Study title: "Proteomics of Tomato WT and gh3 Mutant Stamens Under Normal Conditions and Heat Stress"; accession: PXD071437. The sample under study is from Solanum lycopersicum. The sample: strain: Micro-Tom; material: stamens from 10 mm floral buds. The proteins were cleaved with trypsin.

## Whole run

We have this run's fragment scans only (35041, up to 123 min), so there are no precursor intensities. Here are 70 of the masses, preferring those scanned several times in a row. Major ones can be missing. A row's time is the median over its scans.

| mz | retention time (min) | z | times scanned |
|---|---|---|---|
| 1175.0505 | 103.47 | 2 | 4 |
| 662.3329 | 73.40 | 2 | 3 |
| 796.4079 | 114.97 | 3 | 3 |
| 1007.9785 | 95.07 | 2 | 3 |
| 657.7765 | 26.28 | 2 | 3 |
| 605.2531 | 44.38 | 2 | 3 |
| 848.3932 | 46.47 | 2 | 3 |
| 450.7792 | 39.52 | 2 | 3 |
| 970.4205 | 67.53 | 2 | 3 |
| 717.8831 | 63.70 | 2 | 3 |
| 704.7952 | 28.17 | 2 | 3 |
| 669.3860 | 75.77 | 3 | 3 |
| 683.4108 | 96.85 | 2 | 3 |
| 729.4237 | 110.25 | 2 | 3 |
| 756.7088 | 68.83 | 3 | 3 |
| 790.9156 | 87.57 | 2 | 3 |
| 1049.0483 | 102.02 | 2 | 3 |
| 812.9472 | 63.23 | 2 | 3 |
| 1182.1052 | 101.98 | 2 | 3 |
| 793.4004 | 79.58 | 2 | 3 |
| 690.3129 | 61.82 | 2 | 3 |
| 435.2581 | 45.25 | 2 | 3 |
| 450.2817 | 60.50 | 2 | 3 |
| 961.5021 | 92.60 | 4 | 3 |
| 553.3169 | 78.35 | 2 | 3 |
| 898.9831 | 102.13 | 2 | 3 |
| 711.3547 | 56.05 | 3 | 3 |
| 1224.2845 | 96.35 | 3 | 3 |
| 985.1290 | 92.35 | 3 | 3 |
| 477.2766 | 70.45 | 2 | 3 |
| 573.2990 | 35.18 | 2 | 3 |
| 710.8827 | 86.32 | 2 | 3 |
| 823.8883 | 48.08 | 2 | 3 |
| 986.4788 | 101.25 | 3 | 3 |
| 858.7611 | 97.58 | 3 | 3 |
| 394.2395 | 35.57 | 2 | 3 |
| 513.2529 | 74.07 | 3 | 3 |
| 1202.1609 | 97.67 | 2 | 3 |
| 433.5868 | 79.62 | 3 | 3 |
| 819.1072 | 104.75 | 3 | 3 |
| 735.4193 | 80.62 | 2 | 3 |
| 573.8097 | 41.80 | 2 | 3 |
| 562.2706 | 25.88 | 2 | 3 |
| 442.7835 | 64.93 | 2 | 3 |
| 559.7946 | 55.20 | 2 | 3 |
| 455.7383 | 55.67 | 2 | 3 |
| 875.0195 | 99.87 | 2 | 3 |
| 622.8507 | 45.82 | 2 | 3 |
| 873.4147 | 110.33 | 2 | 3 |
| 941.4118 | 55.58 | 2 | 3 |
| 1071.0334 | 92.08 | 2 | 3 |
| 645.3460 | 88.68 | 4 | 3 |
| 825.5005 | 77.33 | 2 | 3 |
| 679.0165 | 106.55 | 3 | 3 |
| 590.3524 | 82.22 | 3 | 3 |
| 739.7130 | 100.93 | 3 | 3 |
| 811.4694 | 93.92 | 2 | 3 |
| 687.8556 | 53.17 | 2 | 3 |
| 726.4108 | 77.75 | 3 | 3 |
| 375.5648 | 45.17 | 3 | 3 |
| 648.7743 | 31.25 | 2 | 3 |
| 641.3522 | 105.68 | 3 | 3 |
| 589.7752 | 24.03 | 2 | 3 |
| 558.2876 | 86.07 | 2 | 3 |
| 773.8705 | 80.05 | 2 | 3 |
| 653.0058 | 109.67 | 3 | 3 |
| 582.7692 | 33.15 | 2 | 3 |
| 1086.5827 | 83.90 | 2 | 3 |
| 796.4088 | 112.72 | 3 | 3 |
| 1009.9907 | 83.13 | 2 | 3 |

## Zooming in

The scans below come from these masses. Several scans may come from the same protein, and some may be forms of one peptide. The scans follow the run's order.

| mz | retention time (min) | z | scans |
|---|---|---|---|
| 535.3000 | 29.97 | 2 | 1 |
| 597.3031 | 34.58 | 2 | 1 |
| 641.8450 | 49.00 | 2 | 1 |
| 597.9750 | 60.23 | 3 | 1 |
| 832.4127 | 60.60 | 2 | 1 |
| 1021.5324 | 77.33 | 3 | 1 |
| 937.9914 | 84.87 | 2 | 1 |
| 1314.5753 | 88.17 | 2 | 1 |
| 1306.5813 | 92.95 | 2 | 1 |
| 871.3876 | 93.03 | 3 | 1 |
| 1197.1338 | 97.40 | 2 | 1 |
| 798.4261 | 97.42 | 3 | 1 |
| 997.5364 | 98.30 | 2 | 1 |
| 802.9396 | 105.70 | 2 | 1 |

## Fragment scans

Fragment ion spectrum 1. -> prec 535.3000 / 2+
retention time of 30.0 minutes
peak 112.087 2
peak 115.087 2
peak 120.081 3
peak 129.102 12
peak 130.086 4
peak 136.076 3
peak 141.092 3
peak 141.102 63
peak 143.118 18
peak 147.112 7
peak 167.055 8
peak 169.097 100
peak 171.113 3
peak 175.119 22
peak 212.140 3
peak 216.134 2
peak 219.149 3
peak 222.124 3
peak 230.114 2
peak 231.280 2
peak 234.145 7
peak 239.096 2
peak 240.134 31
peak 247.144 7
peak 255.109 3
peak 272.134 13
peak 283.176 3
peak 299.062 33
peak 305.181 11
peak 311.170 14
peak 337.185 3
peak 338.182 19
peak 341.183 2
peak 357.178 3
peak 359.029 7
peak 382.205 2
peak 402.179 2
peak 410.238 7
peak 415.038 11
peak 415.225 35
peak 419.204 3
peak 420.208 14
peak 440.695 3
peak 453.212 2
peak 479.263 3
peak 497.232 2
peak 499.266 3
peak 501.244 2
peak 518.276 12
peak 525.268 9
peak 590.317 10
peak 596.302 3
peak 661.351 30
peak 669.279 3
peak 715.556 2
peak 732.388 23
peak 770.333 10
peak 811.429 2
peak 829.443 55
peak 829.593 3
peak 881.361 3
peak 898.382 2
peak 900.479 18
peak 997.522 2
Best match: unassigned

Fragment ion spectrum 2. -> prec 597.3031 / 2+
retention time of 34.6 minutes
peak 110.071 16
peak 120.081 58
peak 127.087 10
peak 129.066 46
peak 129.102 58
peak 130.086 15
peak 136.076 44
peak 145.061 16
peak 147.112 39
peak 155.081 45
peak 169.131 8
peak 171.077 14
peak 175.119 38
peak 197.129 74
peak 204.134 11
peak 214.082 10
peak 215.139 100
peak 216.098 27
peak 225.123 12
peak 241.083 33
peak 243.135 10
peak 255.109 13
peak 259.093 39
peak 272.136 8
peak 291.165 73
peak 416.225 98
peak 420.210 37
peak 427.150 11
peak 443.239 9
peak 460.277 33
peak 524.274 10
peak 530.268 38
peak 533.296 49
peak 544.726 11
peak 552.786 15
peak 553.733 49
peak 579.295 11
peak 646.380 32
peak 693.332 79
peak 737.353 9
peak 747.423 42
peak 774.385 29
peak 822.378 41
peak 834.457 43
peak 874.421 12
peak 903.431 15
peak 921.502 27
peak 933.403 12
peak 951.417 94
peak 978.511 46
Best match: AGSGSSTLLESGK [confident]
From: Large ribosomal subunit protein bL25 beta domain-containing protein (LOC101250850, K4BCJ1)
What each peak is: b(2) = 129.066, y(1)-H2O = 129.102, y(1)-NH3 = 130.086, y(1) = 147.112, y(2) = 204.134, b(3) = 216.098, b(4)-H2O = 255.109, y(3) = 291.165, y(4) = 420.210, y(11)-H2O++ = 524.274, y(5) = 533.296, y(12)-H2O++ = 552.786, y(6) = 646.380, y(7) = 747.423, b(9) = 774.385, y(8) = 834.457, b(10) = 903.431, y(9) = 921.502, y(10) = 978.511

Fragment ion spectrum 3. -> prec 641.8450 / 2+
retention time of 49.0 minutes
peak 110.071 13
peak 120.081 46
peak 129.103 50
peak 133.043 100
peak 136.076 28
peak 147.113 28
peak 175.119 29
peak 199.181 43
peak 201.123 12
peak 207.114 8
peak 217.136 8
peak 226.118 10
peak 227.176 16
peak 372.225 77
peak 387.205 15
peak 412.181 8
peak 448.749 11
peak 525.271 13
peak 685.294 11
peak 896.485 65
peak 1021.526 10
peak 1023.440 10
Best match: LLC(cam)PAENIPQK [leaning]
From: Large ribosomal subunit protein bL25 beta domain-containing protein (LOC101250850, K4BCJ1), if the peptide is right
What each peak is: y(1)-H2O = 129.103, immonium C(cam) = 133.043, y(1) = 147.113, a(2) = 199.181, internal PQ = 226.118, b(2) = 227.176, y(3) = 372.225, b(3) = 387.205, internal PAEN = 412.181, y(8)++ = 448.749, internal PAENI = 525.271, y(8) = 896.485

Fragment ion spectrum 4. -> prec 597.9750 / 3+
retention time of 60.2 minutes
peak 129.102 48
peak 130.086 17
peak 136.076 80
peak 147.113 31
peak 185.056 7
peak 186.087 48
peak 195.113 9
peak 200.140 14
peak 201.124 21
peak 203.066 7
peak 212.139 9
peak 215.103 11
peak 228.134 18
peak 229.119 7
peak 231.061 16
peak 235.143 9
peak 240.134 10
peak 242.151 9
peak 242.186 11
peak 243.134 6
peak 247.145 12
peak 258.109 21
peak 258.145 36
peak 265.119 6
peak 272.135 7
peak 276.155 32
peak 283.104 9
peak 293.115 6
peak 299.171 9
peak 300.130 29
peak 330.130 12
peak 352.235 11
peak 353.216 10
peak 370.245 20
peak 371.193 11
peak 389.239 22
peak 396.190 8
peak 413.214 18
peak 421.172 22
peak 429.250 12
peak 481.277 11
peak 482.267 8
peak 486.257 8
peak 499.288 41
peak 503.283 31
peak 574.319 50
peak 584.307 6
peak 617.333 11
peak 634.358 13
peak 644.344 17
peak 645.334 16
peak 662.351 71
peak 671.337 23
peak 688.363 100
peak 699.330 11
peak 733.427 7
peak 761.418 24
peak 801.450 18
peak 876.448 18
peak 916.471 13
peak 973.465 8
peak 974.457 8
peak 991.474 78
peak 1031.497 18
Best match: KLQEYVDDLNANIEK [confident]
From: Acetylornithine deacetylase (A0A3Q7HRC7)
What each peak is: y(1)-H2O = 129.102, y(1)-NH3 = 130.086, immonium Y = 136.076, y(1) = 147.113, internal NA = 186.087, internal LN-CO = 200.140, internal DL-CO = 201.124, internal DD-CO = 203.066, internal VD = 215.103, internal LN = 228.134, internal DL = 229.119, internal DD = 231.061, internal LQ = 242.151, b(2) = 242.186, internal IE = 243.134, internal QE = 258.109, y(2)-H2O = 258.145, internal EY-CO = 265.119, y(2) = 276.155, internal EY = 293.115, internal LNA = 299.171, internal NAN = 300.130, internal VDD = 330.130, b(3)-H2O = 352.235, b(3)-NH3 = 353.216, b(3) = 370.245, internal LQE = 371.193, y(3) = 389.239, internal LNAN = 413.214, internal QEY = 421.172, b(4)-H2O = 481.277, y(4)-NH3 = 486.257, b(4) = 499.288, y(4) = 503.283, y(5) = 574.319, a(5) = 634.358, b(5)-H2O = 644.344, b(5) = 662.351, y(6)-NH3 = 671.337, y(6) = 688.363, a(6) = 733.427, b(6) = 761.418, y(7) = 801.450, b(7) = 876.448, y(8) = 916.471, b(8)-H2O = 973.465, b(8) = 991.474, y(9) = 1031.497

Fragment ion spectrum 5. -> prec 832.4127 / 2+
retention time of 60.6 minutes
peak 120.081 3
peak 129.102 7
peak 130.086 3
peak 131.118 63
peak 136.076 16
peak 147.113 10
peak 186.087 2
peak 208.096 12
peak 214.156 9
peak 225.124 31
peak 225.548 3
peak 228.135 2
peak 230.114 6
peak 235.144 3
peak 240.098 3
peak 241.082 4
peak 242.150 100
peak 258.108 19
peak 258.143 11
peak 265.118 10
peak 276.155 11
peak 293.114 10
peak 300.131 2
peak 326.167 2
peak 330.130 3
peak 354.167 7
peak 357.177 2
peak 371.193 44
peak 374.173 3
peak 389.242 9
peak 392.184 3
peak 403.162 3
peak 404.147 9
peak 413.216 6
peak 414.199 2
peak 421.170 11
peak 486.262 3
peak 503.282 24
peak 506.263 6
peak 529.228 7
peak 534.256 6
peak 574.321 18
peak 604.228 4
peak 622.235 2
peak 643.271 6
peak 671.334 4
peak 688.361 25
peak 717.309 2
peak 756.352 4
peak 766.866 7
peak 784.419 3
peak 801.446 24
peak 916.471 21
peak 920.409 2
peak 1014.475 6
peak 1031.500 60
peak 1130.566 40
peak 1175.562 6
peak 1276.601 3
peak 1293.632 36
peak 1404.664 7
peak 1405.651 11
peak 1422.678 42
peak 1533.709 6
Relative to scan 4, the neutral mass is about 128.09 Da lighter. The peaks in common include that scan's y(2), y(3), y(4), y(5), y(6), y(7), y(8) and y(9). Moved by the same mass: scan 4's b(3) to 242.150 (b(2) here), b(4) to 371.193 (b(3) here), b(5) to 534.256 (b(4) here).
Best match: LQEYVDDLNANIEK [confident]
From: Acetylornithine deacetylase (A0A3Q7HRC7)
What each peak is: y(1)-H2O = 129.102, y(1)-NH3 = 130.086, immonium Y = 136.076, y(1) = 147.113, internal NA = 186.087, a(2) = 214.156, b(2)-NH3 = 225.124, internal LN = 228.135, internal QE-CO = 230.114, internal QE-H2O = 240.098, b(2) = 242.150, internal QE = 258.108, y(2)-H2O = 258.143, internal EY-CO = 265.118, y(2) = 276.155, internal EY = 293.114, internal NAN = 300.131, internal VDD = 330.130, b(3)-NH3 = 354.167, internal NIE = 357.177, b(3) = 371.193, internal EYV-H2O = 374.173, y(3) = 389.242, internal EYV = 392.184, internal QEY-H2O = 403.162, internal LNAN = 413.216, internal DLNA = 414.199, internal QEY = 421.170, y(4)-NH3 = 486.262, y(4) = 503.282, a(4) = 506.263, b(4) = 534.256, y(5) = 574.321, y(6)-NH3 = 671.334, y(6) = 688.361, y(13)-H2O++ = 766.866, y(7)-NH3 = 784.419, y(7) = 801.446, y(8) = 916.471, y(9)-NH3 = 1014.475, y(9) = 1031.500, y(10) = 1130.566, y(11)-NH3 = 1276.601, y(11) = 1293.632, y(12)-H2O = 1404.664, y(12)-NH3 = 1405.651, y(12) = 1422.678, y(13)-NH3 = 1533.709

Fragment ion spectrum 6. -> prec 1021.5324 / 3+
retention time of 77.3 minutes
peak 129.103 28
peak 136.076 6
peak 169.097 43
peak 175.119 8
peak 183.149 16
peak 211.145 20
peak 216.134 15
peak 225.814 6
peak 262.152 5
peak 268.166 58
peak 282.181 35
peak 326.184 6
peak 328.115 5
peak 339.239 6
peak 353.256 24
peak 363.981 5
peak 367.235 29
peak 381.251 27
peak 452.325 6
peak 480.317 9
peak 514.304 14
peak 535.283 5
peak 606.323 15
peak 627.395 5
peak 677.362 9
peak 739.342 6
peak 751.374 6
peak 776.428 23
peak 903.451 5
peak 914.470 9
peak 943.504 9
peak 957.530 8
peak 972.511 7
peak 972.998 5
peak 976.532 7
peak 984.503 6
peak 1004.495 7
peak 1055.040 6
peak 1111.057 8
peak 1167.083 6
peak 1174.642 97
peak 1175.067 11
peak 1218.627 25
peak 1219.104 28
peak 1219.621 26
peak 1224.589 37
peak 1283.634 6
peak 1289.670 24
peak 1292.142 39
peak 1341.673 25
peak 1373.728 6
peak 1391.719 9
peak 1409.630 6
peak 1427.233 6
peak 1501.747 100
Best match: IPAVVFSQNYVQSKPDDPTSIVAASSVSR [confident]
From: Large ribosomal subunit protein bL25 beta domain-containing protein (LOC101250850, K4BCJ1)
What each peak is: immonium Y = 136.076, internal PA = 169.097, y(1) = 175.119, a(2) = 183.149, b(2) = 211.145, internal SK = 216.134, y(2) = 262.152, internal PAV = 268.166, b(3) = 282.181, internal PDD = 328.115, a(4) = 353.256, internal PAVV = 367.235, b(4) = 381.251, a(5) = 452.325, b(5) = 480.317, internal PAVVF = 514.304, y(5) = 535.283, y(6) = 606.323, b(6) = 627.395, y(7) = 677.362, y(15)++ = 751.374, y(8) = 776.428, y(18)-NH3++ = 914.470, y(19)++ = 972.511, y(10) = 976.532, b(18)-H2O++ = 984.503, y(21)++ = 1111.057, y(12) = 1174.642, y(24)-NH3++ = 1283.634, y(13) = 1289.670, y(24)++ = 1292.142, y(25)++ = 1341.673, y(15) = 1501.747

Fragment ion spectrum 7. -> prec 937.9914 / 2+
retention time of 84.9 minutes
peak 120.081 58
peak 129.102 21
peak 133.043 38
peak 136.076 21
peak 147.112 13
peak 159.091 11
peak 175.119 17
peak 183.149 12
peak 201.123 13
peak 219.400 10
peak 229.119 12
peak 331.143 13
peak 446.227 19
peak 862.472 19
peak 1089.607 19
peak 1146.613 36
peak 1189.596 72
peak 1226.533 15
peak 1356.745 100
Best match: AVC(cam)TSPIGGGILTDC(cam)LIK [fairly confident]
From: Actin-related protein 4 (LOC101260909, A0A3Q7J882)
What each peak is: y(1)-H2O = 129.102, immonium C(cam) = 133.043, y(1) = 147.112, b(3) = 331.143, y(7) = 862.472, y(10) = 1089.607, y(11) = 1146.613, y(13) = 1356.745

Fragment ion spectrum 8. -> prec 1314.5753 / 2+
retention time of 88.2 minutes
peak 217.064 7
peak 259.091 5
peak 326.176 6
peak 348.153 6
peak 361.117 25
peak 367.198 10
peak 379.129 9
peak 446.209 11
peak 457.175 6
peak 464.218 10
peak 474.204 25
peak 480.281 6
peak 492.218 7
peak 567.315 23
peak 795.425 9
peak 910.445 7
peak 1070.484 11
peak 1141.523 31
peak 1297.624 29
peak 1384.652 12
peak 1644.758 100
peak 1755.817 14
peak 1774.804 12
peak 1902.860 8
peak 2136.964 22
Best match: GSM(ox)SISFEEPYSGVAC(cam)DLDSLGYK [confident]
From: Acetylornithine deacetylase (A0A3Q7HRC7)
What each peak is: internal EE = 259.091, internal PYS = 348.153, b(4)-H2O = 361.117, y(3) = 367.198, b(4) = 379.129, a(5) = 464.218, b(5)-H2O = 474.204, y(4) = 480.281, b(5) = 492.218, y(5) = 567.315, y(7) = 795.425, y(8) = 910.445, y(9) = 1070.484, y(10) = 1141.523, y(12) = 1297.624, y(13) = 1384.652, y(15) = 1644.758, y(17) = 1902.860, y(19) = 2136.964

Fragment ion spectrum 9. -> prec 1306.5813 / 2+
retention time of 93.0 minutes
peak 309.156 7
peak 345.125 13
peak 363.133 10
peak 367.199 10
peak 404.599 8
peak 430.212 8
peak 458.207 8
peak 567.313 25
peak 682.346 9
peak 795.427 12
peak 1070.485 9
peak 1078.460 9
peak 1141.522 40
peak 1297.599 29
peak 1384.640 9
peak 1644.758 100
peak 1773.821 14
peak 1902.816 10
Relative to scan 8, this peptide measures about 15.99 Da lighter. The peaks in common include that scan's y(3), y(5), y(7), y(9), y(10), y(12), y(13) and y(15). Moved by the same mass: scan 8's b(4) to 363.133.
Best match: GSMSISFEEPYSGVAC(cam)DLDSLGYK [confident]
From: Acetylornithine deacetylase (A0A3Q7HRC7)
What each peak is: b(4)-H2O = 345.125, b(4) = 363.133, y(3) = 367.199, b(5)-H2O = 458.207, y(5) = 567.313, y(6) = 682.346, y(7) = 795.427, y(9) = 1070.485, y(10) = 1141.522, y(12) = 1297.599, y(13) = 1384.640, y(15) = 1644.758, y(16) = 1773.821

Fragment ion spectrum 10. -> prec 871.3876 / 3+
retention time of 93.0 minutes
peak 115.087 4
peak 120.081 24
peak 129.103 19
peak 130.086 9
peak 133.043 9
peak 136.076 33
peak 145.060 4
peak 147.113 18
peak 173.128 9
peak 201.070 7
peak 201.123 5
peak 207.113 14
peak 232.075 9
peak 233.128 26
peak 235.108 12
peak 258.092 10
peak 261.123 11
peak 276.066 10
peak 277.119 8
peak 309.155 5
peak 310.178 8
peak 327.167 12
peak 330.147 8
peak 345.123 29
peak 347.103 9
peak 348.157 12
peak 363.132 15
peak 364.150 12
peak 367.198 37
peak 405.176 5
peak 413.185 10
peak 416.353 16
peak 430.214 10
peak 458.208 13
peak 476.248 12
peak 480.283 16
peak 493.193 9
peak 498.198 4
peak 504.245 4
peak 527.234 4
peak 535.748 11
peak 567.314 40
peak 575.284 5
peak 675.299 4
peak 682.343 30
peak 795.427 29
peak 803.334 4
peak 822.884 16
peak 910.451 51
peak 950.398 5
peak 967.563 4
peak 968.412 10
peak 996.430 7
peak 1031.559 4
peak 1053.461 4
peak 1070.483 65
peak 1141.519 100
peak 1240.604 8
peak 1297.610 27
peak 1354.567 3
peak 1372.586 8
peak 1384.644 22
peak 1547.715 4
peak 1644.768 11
The same neutral mass as scan 9, in a different charge state and at about the same time. Shared peaks include that scan's y(5), y(6), y(7), y(9), y(10), y(12), y(13) and y(15).
Best match: GSMSISFEEPYSGVAC(cam)DLDSLGYK [confident]
From: Acetylornithine deacetylase (A0A3Q7HRC7)
What each peak is: immonium F = 120.081, y(1)-H2O = 129.103, y(1)-NH3 = 130.086, immonium C(cam) = 133.043, immonium Y = 136.076, b(2) = 145.060, y(1) = 147.113, internal SI-CO = 173.128, internal SI = 201.123, internal SF-CO = 207.113, internal AC(cam) = 232.075, internal PY-CO = 233.128, internal SF = 235.108, b(3)-H2O = 258.092, internal PY = 261.123, internal C(cam)D = 276.066, internal FE = 277.119, y(2) = 310.178, internal PYS-H2O = 330.147, b(4)-H2O = 345.123, internal AC(cam)D = 347.103, internal PYS = 348.157, b(4) = 363.132, internal SFE = 364.150, y(3) = 367.198, internal PYSG = 405.176, b(5)-H2O = 458.208, y(4) = 480.283, internal SFEE = 493.193, internal PYSGV = 504.245, y(9)-NH3++ = 527.234, y(9)++ = 535.748, y(5) = 567.314, internal PYSGVA = 575.284, y(6) = 682.343, y(7) = 795.427, y(15)++ = 822.884, y(8) = 910.451, b(9)-H2O = 950.398, b(9) = 968.412, y(9)-NH3 = 1053.461, y(9) = 1070.483, y(10) = 1141.519, y(11) = 1240.604, y(12) = 1297.610, b(13)-H2O = 1354.567, b(13) = 1372.586, y(13) = 1384.644, y(14) = 1547.715, y(15) = 1644.768

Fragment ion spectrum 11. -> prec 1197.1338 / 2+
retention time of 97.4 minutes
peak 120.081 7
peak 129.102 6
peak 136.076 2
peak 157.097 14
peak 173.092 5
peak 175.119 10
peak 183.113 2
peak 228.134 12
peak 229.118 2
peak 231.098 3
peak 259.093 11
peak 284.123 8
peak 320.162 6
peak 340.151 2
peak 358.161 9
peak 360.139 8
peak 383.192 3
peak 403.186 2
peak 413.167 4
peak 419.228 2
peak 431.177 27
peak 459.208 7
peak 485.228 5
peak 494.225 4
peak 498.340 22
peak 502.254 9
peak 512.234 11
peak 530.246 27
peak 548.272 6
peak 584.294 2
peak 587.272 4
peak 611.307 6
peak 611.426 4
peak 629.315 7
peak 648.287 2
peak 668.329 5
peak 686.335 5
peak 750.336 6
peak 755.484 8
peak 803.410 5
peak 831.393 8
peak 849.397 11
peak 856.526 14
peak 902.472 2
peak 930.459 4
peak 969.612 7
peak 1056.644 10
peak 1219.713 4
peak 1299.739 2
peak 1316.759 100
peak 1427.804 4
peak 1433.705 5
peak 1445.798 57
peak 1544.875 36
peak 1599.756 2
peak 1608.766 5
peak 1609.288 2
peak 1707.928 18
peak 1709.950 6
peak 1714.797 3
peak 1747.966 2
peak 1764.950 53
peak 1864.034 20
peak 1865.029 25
Best match: ATEEVVGYVEPYSITGSLPLIR [confident]
From: Acetylornithine deacetylase (A0A3Q7HRC7)
What each peak is: internal VG-CO = 129.102, immonium Y = 136.076, internal VG = 157.097, b(2) = 173.092, y(1) = 175.119, internal EV = 229.118, internal TE = 231.098, internal EE = 259.093, b(3)-H2O = 284.123, internal VGY = 320.162, internal EEV-H2O = 340.151, internal EEV = 358.161, internal TEE = 360.139, a(4) = 403.186, b(4)-H2O = 413.167, internal VVGY = 419.228, b(4) = 431.177, internal TEEV = 459.208, y(4) = 498.340, a(5) = 502.254, b(5)-H2O = 512.234, b(5) = 530.246, b(6)-H2O = 611.307, y(5) = 611.426, b(6) = 629.315, b(7)-H2O = 668.329, b(7) = 686.335, y(7) = 755.484, b(8)-H2O = 831.393, b(8) = 849.397, y(8) = 856.526, b(9)-H2O = 930.459, y(9) = 969.612, y(10) = 1056.644, y(11) = 1219.713, y(12)-NH3 = 1299.739, y(12) = 1316.759, y(13)-H2O = 1427.804, y(13) = 1445.798, y(14) = 1544.875, y(15) = 1707.928, y(16) = 1764.950, y(17) = 1864.034, y(17) isotope = 1865.029

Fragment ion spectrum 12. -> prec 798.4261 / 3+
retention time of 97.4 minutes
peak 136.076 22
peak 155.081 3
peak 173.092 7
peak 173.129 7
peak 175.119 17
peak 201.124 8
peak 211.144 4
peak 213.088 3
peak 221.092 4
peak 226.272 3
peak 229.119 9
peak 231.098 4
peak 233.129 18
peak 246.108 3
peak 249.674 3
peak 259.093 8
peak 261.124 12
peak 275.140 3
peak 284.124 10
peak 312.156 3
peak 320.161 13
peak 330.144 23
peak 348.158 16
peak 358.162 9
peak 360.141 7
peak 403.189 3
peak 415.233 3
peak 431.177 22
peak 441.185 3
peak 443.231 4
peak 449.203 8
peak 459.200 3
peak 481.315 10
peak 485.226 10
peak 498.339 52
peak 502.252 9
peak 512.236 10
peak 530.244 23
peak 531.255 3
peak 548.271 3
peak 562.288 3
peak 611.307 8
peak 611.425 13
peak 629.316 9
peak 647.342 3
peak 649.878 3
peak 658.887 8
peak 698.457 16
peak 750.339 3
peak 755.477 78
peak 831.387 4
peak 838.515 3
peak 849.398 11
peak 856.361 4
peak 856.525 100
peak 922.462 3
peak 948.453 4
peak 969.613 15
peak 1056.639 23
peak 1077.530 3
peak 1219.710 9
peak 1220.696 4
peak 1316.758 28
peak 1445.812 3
Same neutral mass as scan 11, in a different charge state and at about the same time. Recurring here: that scan's y(5), y(7), y(8), y(9), y(10), y(11), y(12) and y(13).
Best match: ATEEVVGYVEPYSITGSLPLIR [confident]
From: Acetylornithine deacetylase (A0A3Q7HRC7)
What each peak is: immonium Y = 136.076, b(2)-H2O = 155.081, b(2) = 173.092, internal SI-CO = 173.129, y(1) = 175.119, internal SI = 201.124, internal LP = 211.144, internal TE-H2O = 213.088, internal GY = 221.092, internal EV = 229.119, internal TE = 231.098, internal PY-CO = 233.129, internal TGS = 246.108, y(4)++ = 249.674, internal EE = 259.093, internal PY = 261.124, b(3)-H2O = 284.124, internal VGY = 320.161, internal PYS-H2O = 330.144, internal PYS = 348.158, internal EEV = 358.162, internal TEE = 360.141, b(4) = 431.177, internal GYVE = 449.203, y(4)-NH3 = 481.315, y(4) = 498.339, a(5) = 502.252, b(5)-H2O = 512.236, b(5) = 530.244, internal PYSIT = 562.288, b(6)-H2O = 611.307, y(5) = 611.425, b(6) = 629.316, y(12)-H2O++ = 649.878, y(12)++ = 658.887, y(6) = 698.457, y(7) = 755.477, b(8)-H2O = 831.387, y(8)-H2O = 838.515, b(8) = 849.398, y(8) = 856.525, y(9) = 969.613, y(10) = 1056.639, y(11) = 1219.710, y(12) = 1316.758, y(13) = 1445.812

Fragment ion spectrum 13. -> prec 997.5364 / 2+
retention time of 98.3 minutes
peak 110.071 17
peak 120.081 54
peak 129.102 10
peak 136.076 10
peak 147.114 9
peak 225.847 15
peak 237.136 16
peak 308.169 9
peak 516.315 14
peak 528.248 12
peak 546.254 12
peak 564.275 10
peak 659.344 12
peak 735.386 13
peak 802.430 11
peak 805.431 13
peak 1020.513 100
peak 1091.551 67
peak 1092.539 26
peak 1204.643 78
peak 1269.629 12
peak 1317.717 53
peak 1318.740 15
Best match: ELFSSILLAGGTASMQQLK [fairly confident]
From: Actin-related protein 4 (LOC101260909, A0A3Q7J882)
What each peak is: immonium F = 120.081, y(1)-H2O = 129.102, y(1) = 147.114, y(4) = 516.315, b(5)-H2O = 546.254, b(5) = 564.275, b(6)-H2O = 659.344, y(7) = 805.431, y(10) = 1020.513, y(11) = 1091.551, y(12) = 1204.643, y(13) = 1317.717

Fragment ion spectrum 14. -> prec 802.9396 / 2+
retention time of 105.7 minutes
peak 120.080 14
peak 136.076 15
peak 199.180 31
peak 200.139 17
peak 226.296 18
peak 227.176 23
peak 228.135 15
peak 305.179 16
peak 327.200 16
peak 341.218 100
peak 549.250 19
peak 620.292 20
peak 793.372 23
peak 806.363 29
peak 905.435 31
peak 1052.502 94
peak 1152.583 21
Best match: ILNLVFVWAEDGTK [confident]
From: Large ribosomal subunit protein bL25 beta domain-containing protein (LOC101250850, K4BCJ1)
What each peak is: immonium F = 120.080, a(2) = 199.180, internal LN-CO = 200.139, b(2) = 227.176, internal LN = 228.135, y(3) = 305.179, internal NLV = 327.200, b(3) = 341.218, y(5) = 549.250, y(6) = 620.292, y(7) = 806.363, y(8) = 905.435, y(9) = 1052.502

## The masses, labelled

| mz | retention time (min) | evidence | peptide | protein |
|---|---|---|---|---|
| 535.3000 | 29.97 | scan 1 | unlabelled | - |
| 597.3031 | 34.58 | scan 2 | AGSGSSTLLESGK | Large ribosomal subunit protein bL25 beta domain-containing protein (K4BCJ1) |
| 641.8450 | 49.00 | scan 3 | LLC(cam)PAENIPQK (uncertain) | Large ribosomal subunit protein bL25 beta domain-containing protein (K4BCJ1), if the peptide is right |
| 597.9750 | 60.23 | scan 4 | KLQEYVDDLNANIEK | Acetylornithine deacetylase (A0A3Q7HRC7) |
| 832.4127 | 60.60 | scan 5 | LQEYVDDLNANIEK | Acetylornithine deacetylase (A0A3Q7HRC7) |
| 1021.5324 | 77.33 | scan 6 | IPAVVFSQNYVQSKPDDPTSIVAASSVSR | Large ribosomal subunit protein bL25 beta domain-containing protein (K4BCJ1) |
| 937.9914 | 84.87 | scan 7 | AVC(cam)TSPIGGGILTDC(cam)LIK | Actin-related protein 4 (A0A3Q7J882) |
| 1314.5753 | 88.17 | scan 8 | GSM(ox)SISFEEPYSGVAC(cam)DLDSLGYK | Acetylornithine deacetylase (A0A3Q7HRC7) |
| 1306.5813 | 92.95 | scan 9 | GSMSISFEEPYSGVAC(cam)DLDSLGYK | Acetylornithine deacetylase (A0A3Q7HRC7) |
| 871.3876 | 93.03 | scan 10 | GSMSISFEEPYSGVAC(cam)DLDSLGYK | Acetylornithine deacetylase (A0A3Q7HRC7) |
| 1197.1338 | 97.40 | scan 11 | ATEEVVGYVEPYSITGSLPLIR | Acetylornithine deacetylase (A0A3Q7HRC7) |
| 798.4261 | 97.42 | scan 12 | ATEEVVGYVEPYSITGSLPLIR | Acetylornithine deacetylase (A0A3Q7HRC7) |
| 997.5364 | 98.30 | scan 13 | ELFSSILLAGGTASMQQLK | Actin-related protein 4 (A0A3Q7J882) |
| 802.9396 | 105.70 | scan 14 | ILNLVFVWAEDGTK | Large ribosomal subunit protein bL25 beta domain-containing protein (K4BCJ1) |

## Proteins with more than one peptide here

- Scans 2, 6 and 14: 3 peptides of Large ribosomal subunit protein bL25 beta domain-containing protein (LOC101250850, K4BCJ1). These scans cover residues 51-79, 113-125 and 140-153 of its 242 residues. Scan 3 may belong here too.
- Scans 4, 5, 8, 9, 10, 11 and 12: 4 peptides of Acetylornithine deacetylase (A0A3Q7HRC7). These scans cover residues 326-340, 359-382 and 387-408 of its 459 residues.
- Scans 7 and 13: 2 peptides of Actin-related protein 4 (LOC101260909, A0A3Q7J882). These scans cover residues 192-209 and 349-367 of its 435 residues.